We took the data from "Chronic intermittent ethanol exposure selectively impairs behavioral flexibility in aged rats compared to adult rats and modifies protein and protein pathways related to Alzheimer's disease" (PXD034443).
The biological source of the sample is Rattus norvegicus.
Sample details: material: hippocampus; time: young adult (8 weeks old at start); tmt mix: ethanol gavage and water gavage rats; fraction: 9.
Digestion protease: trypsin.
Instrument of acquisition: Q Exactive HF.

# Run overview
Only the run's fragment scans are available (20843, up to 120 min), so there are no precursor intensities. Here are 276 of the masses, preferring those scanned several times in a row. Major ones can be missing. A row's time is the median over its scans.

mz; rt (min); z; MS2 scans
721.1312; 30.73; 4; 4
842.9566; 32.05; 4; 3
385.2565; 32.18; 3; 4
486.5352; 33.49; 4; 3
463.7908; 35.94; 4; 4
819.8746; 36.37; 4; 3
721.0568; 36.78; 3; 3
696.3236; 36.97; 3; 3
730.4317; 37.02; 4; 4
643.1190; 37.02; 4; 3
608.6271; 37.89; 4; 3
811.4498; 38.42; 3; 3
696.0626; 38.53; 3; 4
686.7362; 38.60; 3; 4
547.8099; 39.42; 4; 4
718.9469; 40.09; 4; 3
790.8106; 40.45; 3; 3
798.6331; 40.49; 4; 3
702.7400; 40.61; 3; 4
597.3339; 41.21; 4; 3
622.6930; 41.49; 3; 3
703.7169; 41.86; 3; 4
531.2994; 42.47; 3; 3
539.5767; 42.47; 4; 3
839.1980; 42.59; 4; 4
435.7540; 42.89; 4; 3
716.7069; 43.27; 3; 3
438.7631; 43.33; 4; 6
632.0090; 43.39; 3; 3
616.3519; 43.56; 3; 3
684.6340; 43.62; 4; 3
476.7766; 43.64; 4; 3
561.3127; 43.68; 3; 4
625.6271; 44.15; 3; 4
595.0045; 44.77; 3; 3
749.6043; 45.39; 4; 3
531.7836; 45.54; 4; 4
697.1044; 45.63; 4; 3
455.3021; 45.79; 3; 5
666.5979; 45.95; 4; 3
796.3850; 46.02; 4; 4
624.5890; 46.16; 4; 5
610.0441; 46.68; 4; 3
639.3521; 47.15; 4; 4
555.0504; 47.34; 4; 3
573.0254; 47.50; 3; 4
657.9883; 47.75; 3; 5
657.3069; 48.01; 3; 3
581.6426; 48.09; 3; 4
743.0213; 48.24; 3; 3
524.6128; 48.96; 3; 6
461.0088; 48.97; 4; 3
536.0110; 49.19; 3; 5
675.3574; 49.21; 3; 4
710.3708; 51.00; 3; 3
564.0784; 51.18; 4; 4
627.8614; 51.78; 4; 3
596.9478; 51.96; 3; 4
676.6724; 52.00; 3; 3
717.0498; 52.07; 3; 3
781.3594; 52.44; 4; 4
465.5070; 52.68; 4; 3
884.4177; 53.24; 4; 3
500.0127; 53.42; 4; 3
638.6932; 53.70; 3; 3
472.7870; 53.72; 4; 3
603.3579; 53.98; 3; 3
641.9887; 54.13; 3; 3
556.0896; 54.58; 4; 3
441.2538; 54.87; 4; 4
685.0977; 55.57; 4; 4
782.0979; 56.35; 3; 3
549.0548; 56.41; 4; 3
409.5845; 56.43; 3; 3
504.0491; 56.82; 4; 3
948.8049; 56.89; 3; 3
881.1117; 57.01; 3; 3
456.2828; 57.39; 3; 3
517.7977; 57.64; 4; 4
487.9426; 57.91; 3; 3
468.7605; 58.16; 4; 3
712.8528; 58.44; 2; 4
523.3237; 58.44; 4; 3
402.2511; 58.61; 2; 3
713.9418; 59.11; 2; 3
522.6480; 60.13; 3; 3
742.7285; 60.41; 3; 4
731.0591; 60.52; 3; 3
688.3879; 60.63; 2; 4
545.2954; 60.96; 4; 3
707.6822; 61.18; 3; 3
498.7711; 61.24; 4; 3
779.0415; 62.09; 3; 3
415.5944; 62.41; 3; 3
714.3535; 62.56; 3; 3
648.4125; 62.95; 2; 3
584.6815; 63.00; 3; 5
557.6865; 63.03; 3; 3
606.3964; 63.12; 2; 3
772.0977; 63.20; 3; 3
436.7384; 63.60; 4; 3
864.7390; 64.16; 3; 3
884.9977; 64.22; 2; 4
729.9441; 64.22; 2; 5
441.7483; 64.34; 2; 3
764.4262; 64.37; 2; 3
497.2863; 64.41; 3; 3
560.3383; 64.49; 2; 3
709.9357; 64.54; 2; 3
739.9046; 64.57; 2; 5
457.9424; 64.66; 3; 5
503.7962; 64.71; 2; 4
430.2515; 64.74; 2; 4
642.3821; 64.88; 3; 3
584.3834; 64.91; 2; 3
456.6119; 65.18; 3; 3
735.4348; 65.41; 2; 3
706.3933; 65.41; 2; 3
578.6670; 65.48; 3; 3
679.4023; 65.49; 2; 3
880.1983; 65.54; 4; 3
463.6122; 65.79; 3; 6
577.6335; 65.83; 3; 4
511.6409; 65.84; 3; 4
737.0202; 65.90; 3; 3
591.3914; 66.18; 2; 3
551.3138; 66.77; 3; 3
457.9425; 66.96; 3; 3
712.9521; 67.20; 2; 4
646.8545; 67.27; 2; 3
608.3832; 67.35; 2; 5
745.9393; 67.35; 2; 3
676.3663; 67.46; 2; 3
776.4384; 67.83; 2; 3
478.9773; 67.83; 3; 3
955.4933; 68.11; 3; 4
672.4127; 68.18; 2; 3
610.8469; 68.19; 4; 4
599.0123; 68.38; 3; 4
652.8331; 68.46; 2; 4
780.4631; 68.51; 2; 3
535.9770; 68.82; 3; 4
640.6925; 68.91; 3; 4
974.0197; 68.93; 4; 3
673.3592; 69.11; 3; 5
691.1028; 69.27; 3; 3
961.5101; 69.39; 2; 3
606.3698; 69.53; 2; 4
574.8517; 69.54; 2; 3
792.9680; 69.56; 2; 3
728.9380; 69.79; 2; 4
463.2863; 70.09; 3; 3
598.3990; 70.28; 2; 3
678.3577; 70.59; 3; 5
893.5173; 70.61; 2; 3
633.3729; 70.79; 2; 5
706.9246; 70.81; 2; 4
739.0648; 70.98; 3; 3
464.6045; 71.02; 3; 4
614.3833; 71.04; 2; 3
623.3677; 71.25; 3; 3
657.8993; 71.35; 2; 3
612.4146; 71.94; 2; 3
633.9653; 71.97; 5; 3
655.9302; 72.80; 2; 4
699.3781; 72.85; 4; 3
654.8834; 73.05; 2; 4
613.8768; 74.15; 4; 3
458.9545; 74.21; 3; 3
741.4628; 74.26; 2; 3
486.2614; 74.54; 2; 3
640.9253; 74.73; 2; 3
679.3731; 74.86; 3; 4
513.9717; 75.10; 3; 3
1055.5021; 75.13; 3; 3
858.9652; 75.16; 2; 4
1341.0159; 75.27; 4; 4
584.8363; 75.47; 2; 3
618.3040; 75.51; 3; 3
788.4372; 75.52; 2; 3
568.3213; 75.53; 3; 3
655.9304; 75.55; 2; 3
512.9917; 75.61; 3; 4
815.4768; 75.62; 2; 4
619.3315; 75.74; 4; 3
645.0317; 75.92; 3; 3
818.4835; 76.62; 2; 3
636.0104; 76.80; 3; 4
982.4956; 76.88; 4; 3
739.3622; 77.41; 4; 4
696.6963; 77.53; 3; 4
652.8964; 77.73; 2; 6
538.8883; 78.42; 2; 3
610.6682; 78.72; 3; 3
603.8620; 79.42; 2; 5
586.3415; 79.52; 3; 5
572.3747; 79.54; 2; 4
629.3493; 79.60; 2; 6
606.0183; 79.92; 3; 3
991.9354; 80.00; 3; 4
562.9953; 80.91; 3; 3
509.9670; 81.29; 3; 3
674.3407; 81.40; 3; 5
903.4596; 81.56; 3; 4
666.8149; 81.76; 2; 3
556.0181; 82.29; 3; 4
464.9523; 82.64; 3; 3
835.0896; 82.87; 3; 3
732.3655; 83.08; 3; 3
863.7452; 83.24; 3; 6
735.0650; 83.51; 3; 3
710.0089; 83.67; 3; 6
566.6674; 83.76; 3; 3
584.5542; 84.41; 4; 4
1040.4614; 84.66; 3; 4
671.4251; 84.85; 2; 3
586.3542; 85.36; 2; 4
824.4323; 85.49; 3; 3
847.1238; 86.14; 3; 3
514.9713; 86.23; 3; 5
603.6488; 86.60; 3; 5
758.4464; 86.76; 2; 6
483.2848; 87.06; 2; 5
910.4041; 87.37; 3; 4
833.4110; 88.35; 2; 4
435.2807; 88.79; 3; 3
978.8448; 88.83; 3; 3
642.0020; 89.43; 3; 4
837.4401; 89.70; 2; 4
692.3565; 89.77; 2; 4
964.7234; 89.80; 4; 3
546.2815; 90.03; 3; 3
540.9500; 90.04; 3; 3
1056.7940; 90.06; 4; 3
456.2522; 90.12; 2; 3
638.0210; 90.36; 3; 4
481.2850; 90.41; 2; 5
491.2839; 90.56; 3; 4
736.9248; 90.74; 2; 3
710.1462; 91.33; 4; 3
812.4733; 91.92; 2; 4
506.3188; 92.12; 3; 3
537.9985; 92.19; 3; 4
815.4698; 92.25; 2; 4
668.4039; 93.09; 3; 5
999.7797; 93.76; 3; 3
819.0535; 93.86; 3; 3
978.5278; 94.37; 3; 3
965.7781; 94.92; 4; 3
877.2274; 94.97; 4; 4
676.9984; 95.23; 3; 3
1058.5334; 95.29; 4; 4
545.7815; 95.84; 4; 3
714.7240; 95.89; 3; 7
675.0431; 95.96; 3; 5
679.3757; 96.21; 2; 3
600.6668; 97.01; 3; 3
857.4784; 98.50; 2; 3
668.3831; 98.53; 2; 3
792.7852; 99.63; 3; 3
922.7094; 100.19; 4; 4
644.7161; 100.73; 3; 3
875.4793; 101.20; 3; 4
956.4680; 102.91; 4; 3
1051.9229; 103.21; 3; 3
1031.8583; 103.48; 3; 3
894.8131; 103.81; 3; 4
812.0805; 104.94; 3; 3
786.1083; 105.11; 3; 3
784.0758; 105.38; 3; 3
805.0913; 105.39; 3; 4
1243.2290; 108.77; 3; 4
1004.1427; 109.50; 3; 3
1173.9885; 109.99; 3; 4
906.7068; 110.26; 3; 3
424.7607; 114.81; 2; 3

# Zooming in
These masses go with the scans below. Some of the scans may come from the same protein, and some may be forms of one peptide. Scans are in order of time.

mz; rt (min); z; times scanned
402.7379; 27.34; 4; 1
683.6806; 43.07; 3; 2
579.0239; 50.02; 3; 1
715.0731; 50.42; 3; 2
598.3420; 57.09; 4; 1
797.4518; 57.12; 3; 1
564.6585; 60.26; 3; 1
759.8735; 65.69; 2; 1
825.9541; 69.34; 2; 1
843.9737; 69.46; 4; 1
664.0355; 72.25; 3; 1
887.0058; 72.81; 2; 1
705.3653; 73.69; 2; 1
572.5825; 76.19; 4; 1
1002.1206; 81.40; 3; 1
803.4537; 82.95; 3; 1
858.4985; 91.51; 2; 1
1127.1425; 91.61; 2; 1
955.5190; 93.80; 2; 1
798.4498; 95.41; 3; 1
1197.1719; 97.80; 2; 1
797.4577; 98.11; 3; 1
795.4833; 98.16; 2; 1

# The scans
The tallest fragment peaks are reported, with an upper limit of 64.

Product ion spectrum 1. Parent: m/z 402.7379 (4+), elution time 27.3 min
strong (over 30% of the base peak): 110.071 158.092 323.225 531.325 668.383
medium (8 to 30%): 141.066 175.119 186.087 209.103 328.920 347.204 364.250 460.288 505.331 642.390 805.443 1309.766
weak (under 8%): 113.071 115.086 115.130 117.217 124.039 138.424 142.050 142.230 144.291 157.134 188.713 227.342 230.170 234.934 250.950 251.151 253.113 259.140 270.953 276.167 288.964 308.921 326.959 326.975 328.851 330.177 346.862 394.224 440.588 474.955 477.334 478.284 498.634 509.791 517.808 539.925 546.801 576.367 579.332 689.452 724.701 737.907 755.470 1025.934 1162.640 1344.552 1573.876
Possible sequences: {"[+304.2071]-NAISIHHALATR": "99%"}
Protein: PH and SEC7 domain-containing protein 1 (Psd, Q9ESQ7)
Peak identities:
- 668.383: y6
- 110.071: H immonium
- 531.325: y5
- 158.092: y1-NH3
- 805.443: y7
- 460.288: y4
- 347.204: y3
- 175.119: y1
- 209.103: internal HA
- 259.140: y2-NH3
- 276.167: y2
- 251.151: internal IH
- 330.177: y3-NH3

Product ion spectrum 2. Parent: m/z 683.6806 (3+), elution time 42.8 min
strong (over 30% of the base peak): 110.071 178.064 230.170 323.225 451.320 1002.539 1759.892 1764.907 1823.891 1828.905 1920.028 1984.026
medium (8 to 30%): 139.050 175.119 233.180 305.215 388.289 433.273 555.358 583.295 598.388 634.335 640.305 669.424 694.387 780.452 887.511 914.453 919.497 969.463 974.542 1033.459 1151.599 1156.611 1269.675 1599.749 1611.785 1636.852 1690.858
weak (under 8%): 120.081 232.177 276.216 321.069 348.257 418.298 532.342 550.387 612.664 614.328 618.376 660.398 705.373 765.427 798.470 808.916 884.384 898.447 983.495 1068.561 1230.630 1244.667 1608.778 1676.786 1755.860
Possible sequences: unidentified

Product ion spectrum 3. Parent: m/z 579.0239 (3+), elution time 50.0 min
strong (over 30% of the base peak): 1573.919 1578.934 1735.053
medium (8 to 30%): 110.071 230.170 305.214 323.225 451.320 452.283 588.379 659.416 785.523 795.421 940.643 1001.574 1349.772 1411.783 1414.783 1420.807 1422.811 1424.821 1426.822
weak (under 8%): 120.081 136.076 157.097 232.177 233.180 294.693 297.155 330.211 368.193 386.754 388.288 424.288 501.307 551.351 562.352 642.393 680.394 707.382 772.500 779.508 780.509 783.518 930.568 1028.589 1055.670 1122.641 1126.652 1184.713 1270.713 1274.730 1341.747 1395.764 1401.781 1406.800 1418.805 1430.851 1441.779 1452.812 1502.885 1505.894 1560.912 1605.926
Possible sequences: {"[+304.2071]-FVEDGK[+304.2071]K[+304.2071]": "90%"}
Protein: 25-hydroxycholesterol 7-alpha-hydroxylase (Cyp7b1, Q63688)
Peak identities:
- 1735.053: p
- 451.320: y1
- 795.421: b4
- 940.643: y3
- 305.214: whole tag
- 452.283: b1
- 1184.713: y5
- 551.351: b2
- 642.393: y6^2
- 424.288: a1
- 680.394: b3
- 120.081: F immonium
- 1055.670: y4

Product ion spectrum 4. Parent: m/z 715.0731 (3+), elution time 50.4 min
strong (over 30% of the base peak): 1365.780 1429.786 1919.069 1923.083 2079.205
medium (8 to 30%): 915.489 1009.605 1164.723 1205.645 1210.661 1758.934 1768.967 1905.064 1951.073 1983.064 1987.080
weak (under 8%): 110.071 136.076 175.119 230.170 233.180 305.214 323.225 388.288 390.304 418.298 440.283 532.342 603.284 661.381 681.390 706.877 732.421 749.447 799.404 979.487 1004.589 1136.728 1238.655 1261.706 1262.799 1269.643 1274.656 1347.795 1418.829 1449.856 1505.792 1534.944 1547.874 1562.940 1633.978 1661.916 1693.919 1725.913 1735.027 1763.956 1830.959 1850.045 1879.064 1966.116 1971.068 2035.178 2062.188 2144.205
Possible sequences: {"[+304.2071]-LNEAK[+304.2071]PSTIATSM[+15.9949]R": "90%"}
Protein: Eukaryotic translation initiation factor 6 (Eif6, Q3KRD8)
Peak identities:
- 915.489: y9-CH4SO
- 1164.723: b5
- 1951.073: b13-H2O
- 175.119: y1
- 1661.916: y13-CH4SO
- 979.487: y9
- 661.381: b3
- 1347.795: y10-CH4SO
- 305.214: whole tag
- 418.298: b1
- 1418.829: y11-CH4SO
- 1633.978: b10
- 1449.856: b8
- 732.421: b4
- 1562.940: b9
- 1136.728: a5
- 1534.944: a9
- 1735.027: b11
- 532.342: b2
- 1725.913: y13
- 390.304: a1
- 1547.874: y12-CH4SO

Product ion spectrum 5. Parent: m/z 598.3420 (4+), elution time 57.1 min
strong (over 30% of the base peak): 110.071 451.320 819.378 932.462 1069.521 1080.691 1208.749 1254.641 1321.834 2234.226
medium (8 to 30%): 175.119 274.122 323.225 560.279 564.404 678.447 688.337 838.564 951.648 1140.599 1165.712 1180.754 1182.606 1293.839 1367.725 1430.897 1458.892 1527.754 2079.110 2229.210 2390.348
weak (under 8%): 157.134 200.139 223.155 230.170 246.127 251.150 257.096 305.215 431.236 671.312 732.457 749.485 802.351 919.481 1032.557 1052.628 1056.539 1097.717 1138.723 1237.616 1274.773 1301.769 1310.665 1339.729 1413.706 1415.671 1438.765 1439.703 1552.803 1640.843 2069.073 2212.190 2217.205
Possible sequences: {"[+304.2071]-TK[+304.2071]LEQLHIMQEQQR": "99%"}
Protein: SCY1-like protein 2 (Scyl2, A0A0G2JVC2)
Peak identities:
- 1321.834: b6
- 1208.749: b5
- 819.378: y6
- 110.071: H immonium
- 932.462: y7
- 1080.691: b4
- 1069.521: y8
- 2390.348: p
- 1458.892: b7
- 688.337: y5
- 1293.839: a6
- 951.648: b3
- 1430.897: a7
- 838.564: b2
- 1180.754: a5
- 175.119: y1
- 1182.606: y9
- 560.279: y4
- 431.236: y3
- 223.155: internal LH-CO
- 1310.665: y10
- 1552.803: y12
- 251.150: internal LH
- 671.312: y5-NH3
- 1439.703: y11
- 802.351: y6-NH3
- 305.215: whole tag

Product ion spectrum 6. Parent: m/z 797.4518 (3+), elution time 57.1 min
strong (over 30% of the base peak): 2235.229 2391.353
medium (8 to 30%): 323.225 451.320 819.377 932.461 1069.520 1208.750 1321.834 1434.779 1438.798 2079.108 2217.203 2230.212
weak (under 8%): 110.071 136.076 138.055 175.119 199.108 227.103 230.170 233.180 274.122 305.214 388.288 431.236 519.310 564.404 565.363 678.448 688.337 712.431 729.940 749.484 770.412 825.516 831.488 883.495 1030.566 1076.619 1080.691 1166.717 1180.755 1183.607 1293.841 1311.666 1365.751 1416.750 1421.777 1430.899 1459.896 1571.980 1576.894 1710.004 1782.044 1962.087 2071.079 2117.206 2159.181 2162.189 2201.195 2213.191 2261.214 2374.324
The same neutral mass as scan 5, in a different charge state and at about the same time. Recurring here: scan 5's b5, b6, y1, y3, y5, y6, y7 and y8.
Possible sequences: {"[+304.2071]-TK[+304.2071]LEQLHIMQEQQR": "99%"}
Protein: SCY1-like protein 2 (Scyl2, A0A0G2JVC2)
Peak identities:
- 819.377: y6
- 1069.520: y8
- 1321.834: b6
- 1208.750: b5
- 932.461: y7
- 110.071: H immonium
- 1080.691: b4
- 305.214: whole tag
- 175.119: y1
- 688.337: y5
- 431.236: y3
- 1571.980: b8
- 1293.841: a6
- 1180.755: a5
Probably mixed in: [+304.2071]-VDNHLFNK[+304.2071] (2+, m/z 797.96): y1 451.320, b2 519.310, y2 565.363, y3 712.431, b4 770.412, y4 825.516, b5 883.495, b6 1030.566, y6 1076.619

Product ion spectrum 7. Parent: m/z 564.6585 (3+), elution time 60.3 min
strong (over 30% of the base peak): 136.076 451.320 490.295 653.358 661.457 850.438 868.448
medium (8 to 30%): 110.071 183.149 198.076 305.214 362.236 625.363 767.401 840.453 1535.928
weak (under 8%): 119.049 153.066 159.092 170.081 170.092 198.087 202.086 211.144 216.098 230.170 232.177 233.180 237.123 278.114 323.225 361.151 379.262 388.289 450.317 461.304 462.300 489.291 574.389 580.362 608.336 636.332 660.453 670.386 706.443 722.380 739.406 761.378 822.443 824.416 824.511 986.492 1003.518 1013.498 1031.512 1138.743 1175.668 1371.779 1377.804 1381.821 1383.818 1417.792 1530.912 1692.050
Possible sequences: {"[+304.2071]-GQYNTYPIK[+304.2071]": "99%"}
Protein: Protein transport protein Sec61 subunit alpha isoform 1 (Sec61a1, P61621)
Peak identities:
- 661.457: y3
- 136.076: Y immonium
- 451.320: y1
- 490.295: b2
- 850.438: b5-H2O
- 868.448: b5
- 653.358: b3
- 767.401: b4
- 183.149: internal PI-CO
- 362.236: b1
- 625.363: a3
- 840.453: a5
- 305.214: whole tag
- 198.087: internal NT-H2O
- 211.144: internal PI
- 462.300: a2
- 216.098: internal NT
- 278.114: internal YN
- 739.406: a4
- 1003.518: a6
- 636.332: b3-NH3
- 1031.512: b6
- 1013.498: b6-H2O

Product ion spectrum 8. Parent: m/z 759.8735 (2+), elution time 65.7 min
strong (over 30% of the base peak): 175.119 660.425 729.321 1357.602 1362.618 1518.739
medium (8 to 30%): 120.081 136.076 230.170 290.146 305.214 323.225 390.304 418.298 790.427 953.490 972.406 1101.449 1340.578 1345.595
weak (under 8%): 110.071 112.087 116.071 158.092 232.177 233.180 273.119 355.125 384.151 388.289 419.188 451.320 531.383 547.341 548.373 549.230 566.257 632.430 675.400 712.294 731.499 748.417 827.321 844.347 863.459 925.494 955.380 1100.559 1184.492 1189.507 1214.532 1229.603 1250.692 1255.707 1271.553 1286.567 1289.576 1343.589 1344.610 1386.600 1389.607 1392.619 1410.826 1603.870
Possible sequences: {"[+304.2071]-IEQDYFEDR": "99%"}
Protein: Metaxin-2 (Mtx2, F7FAZ7)
Peak identities:
- 1518.739: p
- 729.321: y5
- 175.119: y1
- 418.298: b1
- 790.427: b4
- 290.146: y2
- 390.304: a1
- 972.406: y7
- 305.214: whole tag
- 953.490: b5
- 1101.449: y8
- 136.076: Y immonium
- 120.081: F immonium
- 547.341: b2
- 844.347: y6
- 158.092: y1-NH3
- 1100.559: b6
- 273.119: y2-NH3
- 1229.603: b7
- 675.400: b3
- 566.257: y4
- 925.494: a5
- 112.087: R-NH3 immonium
- 712.294: y5-NH3
- 955.380: y7-NH3
- 827.321: y6-NH3
- 419.188: y3
- 549.230: y4-NH3

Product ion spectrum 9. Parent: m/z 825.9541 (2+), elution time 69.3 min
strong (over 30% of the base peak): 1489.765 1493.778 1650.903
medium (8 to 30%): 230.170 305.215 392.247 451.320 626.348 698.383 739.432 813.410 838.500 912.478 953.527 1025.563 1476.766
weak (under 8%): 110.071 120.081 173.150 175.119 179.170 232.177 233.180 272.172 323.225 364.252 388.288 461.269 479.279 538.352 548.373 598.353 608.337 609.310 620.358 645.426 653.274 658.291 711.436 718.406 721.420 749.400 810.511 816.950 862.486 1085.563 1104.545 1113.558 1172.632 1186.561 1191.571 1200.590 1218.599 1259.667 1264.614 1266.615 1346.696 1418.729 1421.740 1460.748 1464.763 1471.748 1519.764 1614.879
Possible sequences: {"[+304.2071]-SSFLVDC[+57.0215]SK[+304.2071]": "99%"}
Protein: Filamin B (Flnb, A0A0G2JXT8)
Peak identities:
- 1650.903: p
- 739.432: b4
- 953.527: b6
- 698.383: y3
- 813.410: y4
- 838.500: b5
- 626.348: b3
- 912.478: y5
- 451.320: y1
- 305.215: whole tag
- 1025.563: y6
- 392.247: b1
- 538.352: y2
- 479.279: b2
- 1259.667: y8
- 598.353: a3
- 711.436: a4
- 1113.558: b7
- 1200.590: b8
- 816.950: p-H2O^2
- 1172.632: y7
- 1085.563: a7
- 608.337: b3-H2O
- 120.081: F immonium
- 364.252: a1
- 721.420: b4-H2O
- 461.269: b2-H2O

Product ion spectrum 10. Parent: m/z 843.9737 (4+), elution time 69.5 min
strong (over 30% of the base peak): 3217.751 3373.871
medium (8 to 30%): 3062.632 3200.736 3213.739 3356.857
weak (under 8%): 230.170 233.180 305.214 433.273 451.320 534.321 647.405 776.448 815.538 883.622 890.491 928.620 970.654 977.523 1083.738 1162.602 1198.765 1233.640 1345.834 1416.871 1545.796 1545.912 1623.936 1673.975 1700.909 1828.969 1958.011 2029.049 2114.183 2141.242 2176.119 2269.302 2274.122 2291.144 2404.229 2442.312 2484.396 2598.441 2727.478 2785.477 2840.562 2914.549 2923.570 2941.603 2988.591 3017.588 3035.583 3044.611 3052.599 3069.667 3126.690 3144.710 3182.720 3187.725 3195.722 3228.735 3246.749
Possible sequences: unassigned

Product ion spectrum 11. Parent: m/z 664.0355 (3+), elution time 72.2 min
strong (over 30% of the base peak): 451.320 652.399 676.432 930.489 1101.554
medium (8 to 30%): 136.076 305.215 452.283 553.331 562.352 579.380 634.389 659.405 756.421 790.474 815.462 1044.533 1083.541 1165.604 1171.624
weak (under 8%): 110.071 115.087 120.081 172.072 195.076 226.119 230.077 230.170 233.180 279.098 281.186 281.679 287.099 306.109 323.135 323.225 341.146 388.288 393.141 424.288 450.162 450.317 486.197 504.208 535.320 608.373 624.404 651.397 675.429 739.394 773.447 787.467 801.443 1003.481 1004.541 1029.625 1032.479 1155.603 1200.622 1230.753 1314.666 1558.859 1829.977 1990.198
Possible sequences: {"[+304.2071]-FTVYDNGVNPQK[+304.2071]": "99%"}
Protein: Tubby protein homolog (Tub, O88808)
Peak identities:
- 676.432: y3
- 1101.554: b7
- 652.399: b3
- 451.320: y1
- 930.489: b5
- 136.076: Y immonium
- 553.331: b2
- 815.462: b4
- 579.380: y2
- 790.474: y4
- 452.283: b1
- 1044.533: b6
- 562.352: y2-NH3
- 634.389: b3-H2O
- 1083.541: b7-H2O
- 305.215: whole tag
- 659.405: y3-NH3
- 226.119: internal PQ
- 624.404: a3
- 279.098: internal YD
- 1200.622: b8
- 535.320: b2-H2O
- 120.081: F immonium
- 287.099: internal DNG
- 281.679: y2-NH3^2
- 773.447: y4-NH3
- 787.467: a4
- 230.077: internal DN
- 393.141: internal YDN
- 450.162: internal YDNG
- 1314.666: b9
- 172.072: internal NG
- 424.288: a1

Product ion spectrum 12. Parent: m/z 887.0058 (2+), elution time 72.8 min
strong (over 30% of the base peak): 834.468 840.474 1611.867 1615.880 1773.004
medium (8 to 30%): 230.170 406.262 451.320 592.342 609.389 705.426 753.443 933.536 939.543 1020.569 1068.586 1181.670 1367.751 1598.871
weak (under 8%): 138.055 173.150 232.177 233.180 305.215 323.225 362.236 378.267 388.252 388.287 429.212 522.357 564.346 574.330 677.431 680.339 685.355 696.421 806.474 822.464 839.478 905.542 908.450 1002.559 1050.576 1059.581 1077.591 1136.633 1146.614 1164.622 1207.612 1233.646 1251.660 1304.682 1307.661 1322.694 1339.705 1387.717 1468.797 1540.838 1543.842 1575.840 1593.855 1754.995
Possible sequences: {"[+304.2071]-TWIEVSGSSAK[+304.2071]": "99%"}
Protein: Protein transport protein Sec61 subunit alpha isoform 1 (Sec61a1, P61621)
Peak identities:
- 1773.004: p
- 834.468: b4
- 840.474: y6
- 406.262: b1
- 933.536: b5
- 1068.586: y8
- 705.426: b3
- 939.543: y7
- 592.342: b2
- 451.320: y1
- 753.443: y5
- 1367.751: y10
- 1181.670: y9
- 1020.569: b6
- 609.389: y3
- 522.357: y2
- 305.215: whole tag
- 1164.622: b8
- 677.431: a3
- 696.421: y4
- 564.346: a2
- 1251.660: b9
- 1050.576: y8-H2O
- 1304.682: b10-H2O
- 574.330: b2-H2O
- 806.474: a4
- 1322.694: b10
- 1077.591: b7
- 1233.646: b9-H2O
- 905.542: a5
- 378.267: a1
- 1002.559: b6-H2O
- 1146.614: b8-H2O
- 1059.581: b7-H2O
- 822.464: y6-H2O
- 1136.633: a8
- 429.212: internal WIE

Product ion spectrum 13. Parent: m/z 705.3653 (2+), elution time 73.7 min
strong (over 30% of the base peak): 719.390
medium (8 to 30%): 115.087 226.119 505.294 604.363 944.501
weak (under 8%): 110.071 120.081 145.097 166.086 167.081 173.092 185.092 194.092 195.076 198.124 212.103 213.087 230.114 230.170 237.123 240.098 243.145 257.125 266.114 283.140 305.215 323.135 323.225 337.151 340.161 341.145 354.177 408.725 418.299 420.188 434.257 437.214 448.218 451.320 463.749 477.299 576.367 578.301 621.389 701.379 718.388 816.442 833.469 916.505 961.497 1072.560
Possible sequences: {"[+304.2071]-EAVDPQQTAF": "99%"}
Protein: Phosphoacetylglucosamine mutase (Pgm3, A6I1U8)
Peak identities:
- 719.390: b4
- 604.363: b3
- 944.501: b6
- 226.119: internal PQ
- 505.294: b2
- 354.177: internal PQQ
- 434.257: b1
- 212.103: internal QT-H2O
- 816.442: b5
- 166.086: y1
- 916.505: a6
- 145.097: internal TA-CO
- 230.114: internal QT
- 173.092: internal TA
- 120.081: F immonium
- 576.367: a3
- 213.087: internal DP
- 341.145: internal DPQ
- 1072.560: b7
- 237.123: y2
- 185.092: internal DP-CO
- 198.124: internal PQ-CO
- 305.215: whole tag
- 257.125: internal QQ
- 448.218: y4-H2O
- 701.379: b4-H2O
- 477.299: a2

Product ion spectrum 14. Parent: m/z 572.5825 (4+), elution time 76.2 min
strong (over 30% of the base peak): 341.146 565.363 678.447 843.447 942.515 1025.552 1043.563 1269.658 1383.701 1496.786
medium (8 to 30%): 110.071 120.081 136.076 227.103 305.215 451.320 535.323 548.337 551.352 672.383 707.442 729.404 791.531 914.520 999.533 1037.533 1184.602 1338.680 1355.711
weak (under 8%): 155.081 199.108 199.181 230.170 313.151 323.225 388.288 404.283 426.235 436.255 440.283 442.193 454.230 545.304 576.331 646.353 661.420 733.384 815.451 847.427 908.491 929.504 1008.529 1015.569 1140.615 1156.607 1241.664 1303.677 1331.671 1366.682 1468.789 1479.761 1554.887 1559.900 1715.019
Possible sequences: {"[+304.2071]-MVHGNVTPENIILNK[+304.2071]": "99%"}
Protein: SCY1-like protein 2 (Scyl2, A0A0G2JVC2)
Peak identities:
- 1383.701: b10
- 1025.552: b7-H2O
- 1043.563: b7
- 565.363: y2
- 678.447: y3
- 942.515: b6
- 1269.658: b9
- 843.447: b5
- 341.146: internal PEN
- 1496.786: b11
- 451.320: y1
- 914.520: a6
- 1355.711: a10
- 672.383: b3
- 110.071: H immonium
- 791.531: y4
- 535.323: b2
- 227.103: internal PE
- 729.404: b4
- 305.215: whole tag
- 548.337: y2-NH3
- 1241.664: a9
- 1366.682: b10-NH3
- 454.230: internal PENI
- 1015.569: a7
- 661.420: y3-NH3
- 815.451: a5
- 1468.789: a11
- 1140.615: b8
- 442.193: internal TPEN
- 436.255: b1
- 1479.761: b11-NH3
- 199.108: internal TP

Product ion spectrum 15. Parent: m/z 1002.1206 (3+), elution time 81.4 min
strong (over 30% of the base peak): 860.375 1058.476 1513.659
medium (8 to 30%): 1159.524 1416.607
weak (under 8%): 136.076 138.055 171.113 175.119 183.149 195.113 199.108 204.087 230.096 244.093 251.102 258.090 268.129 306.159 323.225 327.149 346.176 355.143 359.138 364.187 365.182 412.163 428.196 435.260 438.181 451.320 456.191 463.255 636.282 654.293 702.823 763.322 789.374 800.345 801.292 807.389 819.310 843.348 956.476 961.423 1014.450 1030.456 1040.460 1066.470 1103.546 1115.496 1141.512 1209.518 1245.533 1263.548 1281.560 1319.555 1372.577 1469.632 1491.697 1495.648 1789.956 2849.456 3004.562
Possible sequences: {"YSLVDQTSGDQSPLPPC[+57.0215]TPTPPC[+57.0215]AEMR": "99%"}
Protein: Tyrosine-protein phosphatase non-receptor type 11 (Ptpn11, P41499)
Peak identities:
- 1513.659: y13
- 1058.476: y9
- 860.375: y7
- 1416.607: y12
- 1159.524: y10
- 763.322: y6
- 1319.555: y11
- 456.191: internal PPC[+57.0215]T
- 306.159: y2
- 355.143: internal PPC[+57.0215]
- 1495.648: y13-H2O
- 258.090: internal PC[+57.0215]
- 1263.548: b12-H2O
- 346.176: b3-H2O
- 654.293: internal PPC[+57.0215]TPT
- 843.348: y7-NH3
- 359.138: internal PC[+57.0215]T
- 1281.560: b12
- 961.423: y8
- 175.119: y1
- 1141.512: y10-H2O
- 1066.470: b10
- 1040.460: y9-H2O
- 136.076: Y immonium
- 463.255: b4
- 807.389: b7
- 251.102: b2
- 230.096: internal PC[+57.0215]-CO
- 195.113: internal PP
- 364.187: b3
- 171.113: internal TP-CO
- 1491.697: b14
- 435.260: a4
- 199.108: internal TP
- 789.374: b7-H2O
- 244.093: internal DQ

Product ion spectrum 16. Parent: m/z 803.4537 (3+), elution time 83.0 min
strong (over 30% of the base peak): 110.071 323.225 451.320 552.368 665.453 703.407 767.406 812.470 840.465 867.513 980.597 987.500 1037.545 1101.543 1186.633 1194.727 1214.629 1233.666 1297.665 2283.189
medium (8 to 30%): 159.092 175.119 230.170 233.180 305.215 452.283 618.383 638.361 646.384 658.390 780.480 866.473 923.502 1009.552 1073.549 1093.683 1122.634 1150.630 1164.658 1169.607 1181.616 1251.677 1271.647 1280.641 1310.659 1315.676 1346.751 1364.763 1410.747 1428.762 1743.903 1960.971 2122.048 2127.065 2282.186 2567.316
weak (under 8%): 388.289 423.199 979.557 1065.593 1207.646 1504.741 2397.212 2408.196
Possible sequences: {"[+304.2071]-NGGLGHM[+15.9949]NITLLSDLTK[+304.2071]": "99%"}
Protein: Thioredoxin-dependent peroxide reductase, mitochondrial (Prdx3, Q9Z0V6)
Peak identities:
- 1101.543: b8
- 1297.665: b10-H2O
- 110.071: H immonium
- 867.513: y5
- 840.465: b6
- 1214.629: b9
- 987.500: b7
- 703.407: b5
- 980.597: y6
- 1037.545: b8-CH4SO
- 1186.633: a9
- 552.368: y2
- 451.320: y1
- 812.470: a6
- 665.453: y3
- 1194.727: y8
- 1315.676: b10
- 780.480: y4
- 1150.630: b9-CH4SO
- 1410.747: b11-H2O
- 923.502: b7-CH4SO
- 1093.683: y7
- 646.384: b4
- 1073.549: a8
- 1428.762: b11
- 1251.677: b10-CH4SO
- 305.215: whole tag
- 1364.763: b11-CH4SO
- 1743.903: b14

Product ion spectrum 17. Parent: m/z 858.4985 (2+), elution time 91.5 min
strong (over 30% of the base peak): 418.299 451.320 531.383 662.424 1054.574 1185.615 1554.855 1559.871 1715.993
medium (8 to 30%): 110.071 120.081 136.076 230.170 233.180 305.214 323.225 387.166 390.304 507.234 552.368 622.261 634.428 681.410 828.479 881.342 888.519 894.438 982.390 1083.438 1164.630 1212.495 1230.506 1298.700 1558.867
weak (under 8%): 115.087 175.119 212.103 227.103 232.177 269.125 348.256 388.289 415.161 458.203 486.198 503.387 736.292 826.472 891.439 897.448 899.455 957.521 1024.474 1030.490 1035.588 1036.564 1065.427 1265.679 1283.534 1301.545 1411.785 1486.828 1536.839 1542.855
Possible sequences: {"[+304.2071]-IIMPEFETK[+304.2071]": "99%"}
Protein: Tyrosine-protein phosphatase non-receptor type 11 (Ptpn11, P41499)
Peak identities:
- 1715.993: p
- 1054.574: y6
- 418.299: b1
- 531.383: b2
- 662.424: b3
- 1185.615: y7
- 451.320: y1
- 390.304: a1
- 305.214: whole tag
- 1298.700: y8
- 552.368: y2
- 828.479: y4
- 681.410: y3
- 120.081: F immonium
- 888.519: b5
- 1164.630: b7
- 634.428: a3
- 1035.588: b6
- 1036.564: y6-H2O
- 503.387: a2
- 957.521: y5
- 227.103: internal PE
- 1265.679: b8

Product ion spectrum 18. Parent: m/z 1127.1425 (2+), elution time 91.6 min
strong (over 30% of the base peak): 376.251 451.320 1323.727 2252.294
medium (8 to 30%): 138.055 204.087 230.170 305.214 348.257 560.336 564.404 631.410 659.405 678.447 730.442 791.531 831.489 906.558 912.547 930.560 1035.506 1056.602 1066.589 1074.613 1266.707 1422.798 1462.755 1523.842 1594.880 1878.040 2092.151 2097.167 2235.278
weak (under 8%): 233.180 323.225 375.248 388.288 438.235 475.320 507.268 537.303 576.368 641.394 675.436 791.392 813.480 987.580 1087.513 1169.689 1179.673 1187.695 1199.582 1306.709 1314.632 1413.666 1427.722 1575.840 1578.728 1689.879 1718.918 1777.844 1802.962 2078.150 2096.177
Possible sequences: {"[+304.2071]-APSVATVGSIC[+57.0215]DLNLK[+304.2071]": "99%"}
Protein: Filamin B (Flnb, A0A0G2JXT8)
Peak identities:
- 376.251: b1
- 1323.727: y9
- 451.320: y1
- 1878.040: y15
- 1066.589: y6
- 791.531: y4
- 730.442: b5
- 348.257: a1
- 678.447: y3
- 659.405: b4
- 831.489: b6
- 564.404: y2
- 305.214: whole tag
- 930.560: b7
- 1594.880: y12
- 1523.842: y11
- 560.336: b3
- 1462.755: b12
- 1422.798: y10
- 912.547: b7-H2O
- 906.558: y5
- 1074.613: b9
- 631.410: a4
- 1266.707: y8
- 1056.602: b9-H2O
- 1179.673: y7
- 987.580: b8
- 1689.879: b14
- 813.480: b6-H2O
- 1187.695: b10
- 1169.689: b10-H2O
- 1575.840: b13
- 1802.962: b15
- 1306.709: y9-NH3
- 641.394: b4-H2O

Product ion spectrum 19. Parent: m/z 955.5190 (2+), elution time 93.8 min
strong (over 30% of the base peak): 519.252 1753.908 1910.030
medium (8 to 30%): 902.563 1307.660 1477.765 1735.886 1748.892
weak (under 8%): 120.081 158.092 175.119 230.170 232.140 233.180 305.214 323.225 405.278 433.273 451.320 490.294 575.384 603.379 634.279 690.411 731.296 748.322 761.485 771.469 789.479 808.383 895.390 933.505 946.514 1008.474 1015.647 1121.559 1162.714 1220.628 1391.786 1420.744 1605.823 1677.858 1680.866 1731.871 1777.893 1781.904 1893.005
Possible sequences: {"[+304.2071]-QGLSVLLFNDGTEGR": "99%"}
Protein: Phosphoacetylglucosamine mutase (Pgm3, A6I1U8)
Peak identities:
- 1910.030: p
- 519.252: y5
- 1477.765: y14
- 902.563: b6
- 1307.660: y12
- 433.273: b1
- 789.479: b5
- 1121.559: y10
- 1015.647: b7
- 690.411: b4
- 1391.786: b10
- 232.140: y2
- 603.379: b3
- 895.390: y8
- 1008.474: y9
- 490.294: b2
- 1220.628: y11
- 946.514: p-H2O^2
- 748.322: y7
- 575.384: a3
- 175.119: y1
- 305.214: whole tag
- 1162.714: b8
- 771.469: b5-H2O
- 1420.744: y13
- 405.278: a1
- 634.279: y6
- 120.081: F immonium
- 761.485: a5
- 731.296: y7-NH3
- 158.092: y1-NH3

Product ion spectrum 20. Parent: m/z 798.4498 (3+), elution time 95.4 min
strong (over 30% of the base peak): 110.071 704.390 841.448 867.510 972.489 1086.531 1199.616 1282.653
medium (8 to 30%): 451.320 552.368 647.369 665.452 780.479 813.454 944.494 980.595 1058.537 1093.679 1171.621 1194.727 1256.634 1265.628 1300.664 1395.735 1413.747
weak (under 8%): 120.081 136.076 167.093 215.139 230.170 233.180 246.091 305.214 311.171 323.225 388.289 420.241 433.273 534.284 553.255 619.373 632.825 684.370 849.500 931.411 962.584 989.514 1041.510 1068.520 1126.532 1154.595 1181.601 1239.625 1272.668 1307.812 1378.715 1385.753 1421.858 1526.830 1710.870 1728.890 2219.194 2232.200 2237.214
Compared with scan 16, the neutral mass is about 15.01 Da lighter. Recurring here: scan 16's y1, y2, y3, y4, y5, y6, y7 and y8. Moved by the same mass: scan 16's b7 to 972.489, b8 to 1086.531, b9 to 1199.616, b10 to 1300.664, b11 to 1413.747.
Possible sequences: {"[+304.2071]-N[+0.9840]GGLGHMNITLLSDLTK[+304.2071]": "99%"}
Protein: Thioredoxin-dependent peroxide reductase, mitochondrial (Prdx3, Q9Z0V6)
Peak identities:
- 1086.531: b8
- 1282.653: b10-H2O
- 841.448: b6
- 867.510: y5
- 704.390: b5
- 1199.616: b9
- 972.489: b7
- 110.071: H immonium
- 813.454: a6
- 552.368: y2
- 980.595: y6
- 451.320: y1
- 1171.621: a9
- 1300.664: b10
- 665.452: y3
- 780.479: y4
- 1194.727: y8
- 1058.537: a8
- 1413.747: b11
- 1395.735: b11-H2O
- 1093.679: y7
- 647.369: b4
- 944.494: a7
- 420.241: b1
- 1526.830: b12
- 1728.890: b14
- 1068.520: b8-H2O
- 305.214: whole tag
- 619.373: a4
- 849.500: y5-H2O
- 1181.601: b9-H2O
- 534.284: b3
- 1710.870: b14-H2O
- 1421.858: y10
- 246.091: internal MN
- 1307.812: y9
- 962.584: y6-H2O
- 1385.753: a11
- 1272.668: a10
- 215.139: internal IT

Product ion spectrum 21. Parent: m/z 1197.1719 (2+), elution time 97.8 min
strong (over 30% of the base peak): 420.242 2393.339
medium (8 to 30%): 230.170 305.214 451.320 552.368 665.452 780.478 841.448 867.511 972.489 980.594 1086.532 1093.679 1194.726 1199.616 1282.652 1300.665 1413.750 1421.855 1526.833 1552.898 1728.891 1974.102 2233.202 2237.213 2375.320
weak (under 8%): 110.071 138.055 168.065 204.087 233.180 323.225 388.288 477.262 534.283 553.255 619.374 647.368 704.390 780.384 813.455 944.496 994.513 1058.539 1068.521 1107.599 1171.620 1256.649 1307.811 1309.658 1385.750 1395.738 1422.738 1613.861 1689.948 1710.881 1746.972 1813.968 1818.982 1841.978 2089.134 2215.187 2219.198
The same neutral mass as scan 20, at another charge, but 2 min later. Shared peaks include scan 20's y3, y4, y5, y6, y7, y8, y9 and y10.
Possible sequences: {"[+304.2071]-N[+0.9840]GGLGHMNITLLSDLTK[+304.2071]": "99%"}
Protein: Thioredoxin-dependent peroxide reductase, mitochondrial (Prdx3, Q9Z0V6)
Peak identities:
- 2393.339: p
- 420.242: b1
- 867.511: y5
- 1974.102: y16
- 665.452: y3
- 1086.532: b8
- 451.320: y1
- 841.448: b6
- 1194.726: y8
- 1199.616: b9
- 980.594: y6
- 552.368: y2
- 1728.891: b14
- 1526.833: b12
- 1282.652: b10-H2O
- 1413.750: b11
- 972.489: b7
- 1093.679: y7
- 305.214: whole tag
- 780.478: y4
- 1300.665: b10
- 1421.855: y10
- 1552.898: y11
- 704.390: b5
- 647.368: b4
- 813.455: a6
- 1171.620: a9
- 1395.738: b11-H2O
- 1307.811: y9
- 619.374: a4
- 1746.972: y13
- 1689.948: y12
- 1841.978: b15
- 944.496: a7
- 110.071: H immonium
- 1385.750: a11
- 534.283: b3
- 1068.521: b8-H2O
- 477.262: b2
- 1613.861: b13
- 1710.881: b14-H2O
- 1058.539: a8

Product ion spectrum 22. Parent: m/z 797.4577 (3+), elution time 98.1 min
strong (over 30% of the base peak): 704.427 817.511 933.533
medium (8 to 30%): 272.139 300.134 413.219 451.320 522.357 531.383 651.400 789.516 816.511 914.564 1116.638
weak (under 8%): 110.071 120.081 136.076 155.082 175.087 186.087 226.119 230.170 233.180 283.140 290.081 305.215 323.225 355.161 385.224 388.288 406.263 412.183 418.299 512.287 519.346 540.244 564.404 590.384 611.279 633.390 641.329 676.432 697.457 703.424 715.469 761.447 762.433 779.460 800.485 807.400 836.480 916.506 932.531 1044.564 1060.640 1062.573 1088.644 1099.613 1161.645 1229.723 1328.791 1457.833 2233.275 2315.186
Possible sequences: {"[+304.2071]-TLANLPW[+15.9949]IVEPGQEAK[+304.2071]": "75%"}
Protein: Isoform 2 of Ankyrin repeat and sterile alpha motif domain-containing protein 1B (Anks1b, P0C6S7-2) (or a close relative), if the peptide is right
Peak identities:
- 817.511: b5
- 933.533: y6
- 704.427: b4
- 300.134: internal PW[+15.9949]
- 451.320: y1
- 522.357: y2
- 1116.638: b7
- 651.400: y3
- 413.219: internal LPW[+15.9949]
- 789.516: a5
- 272.139: internal PW[+15.9949]-CO
- 914.564: b6
- 836.480: y5
- 590.384: b3
- 283.140: internal PGQ
- 1062.573: y7
- 1044.564: y7-H2O
- 519.346: b2
- 412.183: internal EPGQ
- 916.506: y6-NH3
- 1161.645: y8
- 305.215: whole tag
- 1229.723: b8
- 406.263: b1
- 186.087: internal AN
- 641.329: internal PW[+15.9949]IVE
- 512.287: internal PW[+15.9949]IV
- 1457.833: b10
- 1328.791: b9
- 761.447: y4-H2O
- 1099.613: b7-NH3
- 779.460: y4
- 800.485: b5-NH3
- 676.432: a4
- 155.082: internal PG
- 762.433: y4-NH3
- 1088.644: a7
- 633.390: y3-H2O

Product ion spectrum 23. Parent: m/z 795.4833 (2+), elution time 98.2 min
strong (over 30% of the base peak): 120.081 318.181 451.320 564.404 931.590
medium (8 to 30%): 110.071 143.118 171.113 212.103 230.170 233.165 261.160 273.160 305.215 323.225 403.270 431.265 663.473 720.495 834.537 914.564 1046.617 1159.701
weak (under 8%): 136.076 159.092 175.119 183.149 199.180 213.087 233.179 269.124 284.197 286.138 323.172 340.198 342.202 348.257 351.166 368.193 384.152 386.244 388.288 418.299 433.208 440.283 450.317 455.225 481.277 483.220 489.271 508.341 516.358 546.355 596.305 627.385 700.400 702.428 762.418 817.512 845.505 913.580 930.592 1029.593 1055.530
Possible sequences: {"GLFIIDPNGVIK[+304.2071]": "99%"}
Protein: Thioredoxin-dependent peroxide reductase, mitochondrial (Prdx3, Q9Z0V6)
Peak identities:
- 120.081: F immonium
- 931.590: y6
- 318.181: b3
- 451.320: y1
- 564.404: y2
- 720.495: y4
- 1046.617: y7
- 233.165: internal LF-CO
- 431.265: b4
- 403.270: a4
- 834.537: y5
- 261.160: internal LF
- 1159.701: y8
- 171.113: b2
- 914.564: y6-NH3
- 663.473: y3
- 305.215: whole tag
- 212.103: internal PN
- 143.118: a2
- 368.193: internal PNGV
- 269.124: internal PNG
- 384.152: internal DPNG
- 1029.593: y7-NH3
- 342.202: internal IID
- 817.512: y5-NH3
- 489.271: internal FIID
- 213.087: internal DP
- 481.277: internal PNGVI

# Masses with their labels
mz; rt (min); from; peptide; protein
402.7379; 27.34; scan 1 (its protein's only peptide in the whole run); [+304.2071]-NAISIHHALATR; Psd (rests on one peptide)
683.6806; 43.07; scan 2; unknown; -
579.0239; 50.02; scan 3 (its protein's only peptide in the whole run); [+304.2071]-FVEDGK[+304.2071]K[+304.2071]; Cyp7b1 (rests on one peptide)
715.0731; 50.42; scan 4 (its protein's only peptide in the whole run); [+304.2071]-LNEAK[+304.2071]PSTIATSM[+15.9949]R; Eif6 (rests on one peptide)
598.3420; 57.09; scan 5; [+304.2071]-TK[+304.2071]LEQLHIMQEQQR; Scyl2
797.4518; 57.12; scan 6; [+304.2071]-TK[+304.2071]LEQLHIMQEQQR; Scyl2
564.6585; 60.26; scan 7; [+304.2071]-GQYNTYPIK[+304.2071]; Sec61a1
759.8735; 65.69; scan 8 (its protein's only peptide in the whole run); [+304.2071]-IEQDYFEDR; Mtx2 (rests on one peptide)
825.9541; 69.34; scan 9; [+304.2071]-SSFLVDC[+57.0215]SK[+304.2071]; Flnb
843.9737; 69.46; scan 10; unknown; -
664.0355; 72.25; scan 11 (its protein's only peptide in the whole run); [+304.2071]-FTVYDNGVNPQK[+304.2071]; Tub (rests on one peptide)
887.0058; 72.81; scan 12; [+304.2071]-TWIEVSGSSAK[+304.2071]; Sec61a1
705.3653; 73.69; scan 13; [+304.2071]-EAVDPQQTAF; Pgm3
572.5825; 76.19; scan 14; [+304.2071]-MVHGNVTPENIILNK[+304.2071]; Scyl2
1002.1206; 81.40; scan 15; YSLVDQTSGDQSPLPPC[+57.0215]TPTPPC[+57.0215]AEMR; Ptpn11
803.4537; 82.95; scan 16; [+304.2071]-NGGLGHM[+15.9949]NITLLSDLTK[+304.2071]; Prdx3
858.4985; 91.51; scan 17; [+304.2071]-IIMPEFETK[+304.2071]; Ptpn11
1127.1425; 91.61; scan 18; [+304.2071]-APSVATVGSIC[+57.0215]DLNLK[+304.2071]; Flnb
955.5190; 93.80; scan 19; [+304.2071]-QGLSVLLFNDGTEGR; Pgm3
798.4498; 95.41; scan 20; [+304.2071]-N[+0.9840]GGLGHMNITLLSDLTK[+304.2071]; Prdx3
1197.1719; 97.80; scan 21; [+304.2071]-N[+0.9840]GGLGHMNITLLSDLTK[+304.2071]; Prdx3
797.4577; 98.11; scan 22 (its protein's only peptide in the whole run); [+304.2071]-TLANLPW[+15.9949]IVEPGQEAK[+304.2071] (uncertain); Anks1b (or a close relative), if the peptide is right (rests on one peptide)
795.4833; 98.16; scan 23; GLFIIDPNGVIK[+304.2071]; Prdx3

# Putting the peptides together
- Scans 5, 6 and 14: 2 peptides of SCY1-like protein 2 (Scyl2, A0A0G2JVC2). These scans cover residues 174-188 and 612-625 of its 934 residues.
- Scans 7 and 12: 2 peptides of Protein transport protein Sec61 subunit alpha isoform 1 (Sec61a1, P61621). These scans cover residues 274-282 and 378-388 of its 476 residues.
- Scans 9 and 18: 2 peptides of Filamin B (Flnb, A0A0G2JXT8). These scans cover residues 2105-2120 and 2531-2539 of its 2602 residues.
- Scans 13 and 19: 2 peptides of Phosphoacetylglucosamine mutase (Pgm3, A6I1U8). These scans cover residues 113-122 and 230-244 of its 552 residues.
- Scans 15 and 17: 2 peptides of Tyrosine-protein phosphatase non-receptor type 11 (Ptpn11, P41499). These scans cover residues 309-317 and 547-573 of its 593 residues.
- Scans 16, 20, 21 and 23: 2 peptides of Thioredoxin-dependent peroxide reductase, mitochondrial (Prdx3, Q9Z0V6). These scans cover residues 151-167 and 186-197 of its 257 residues.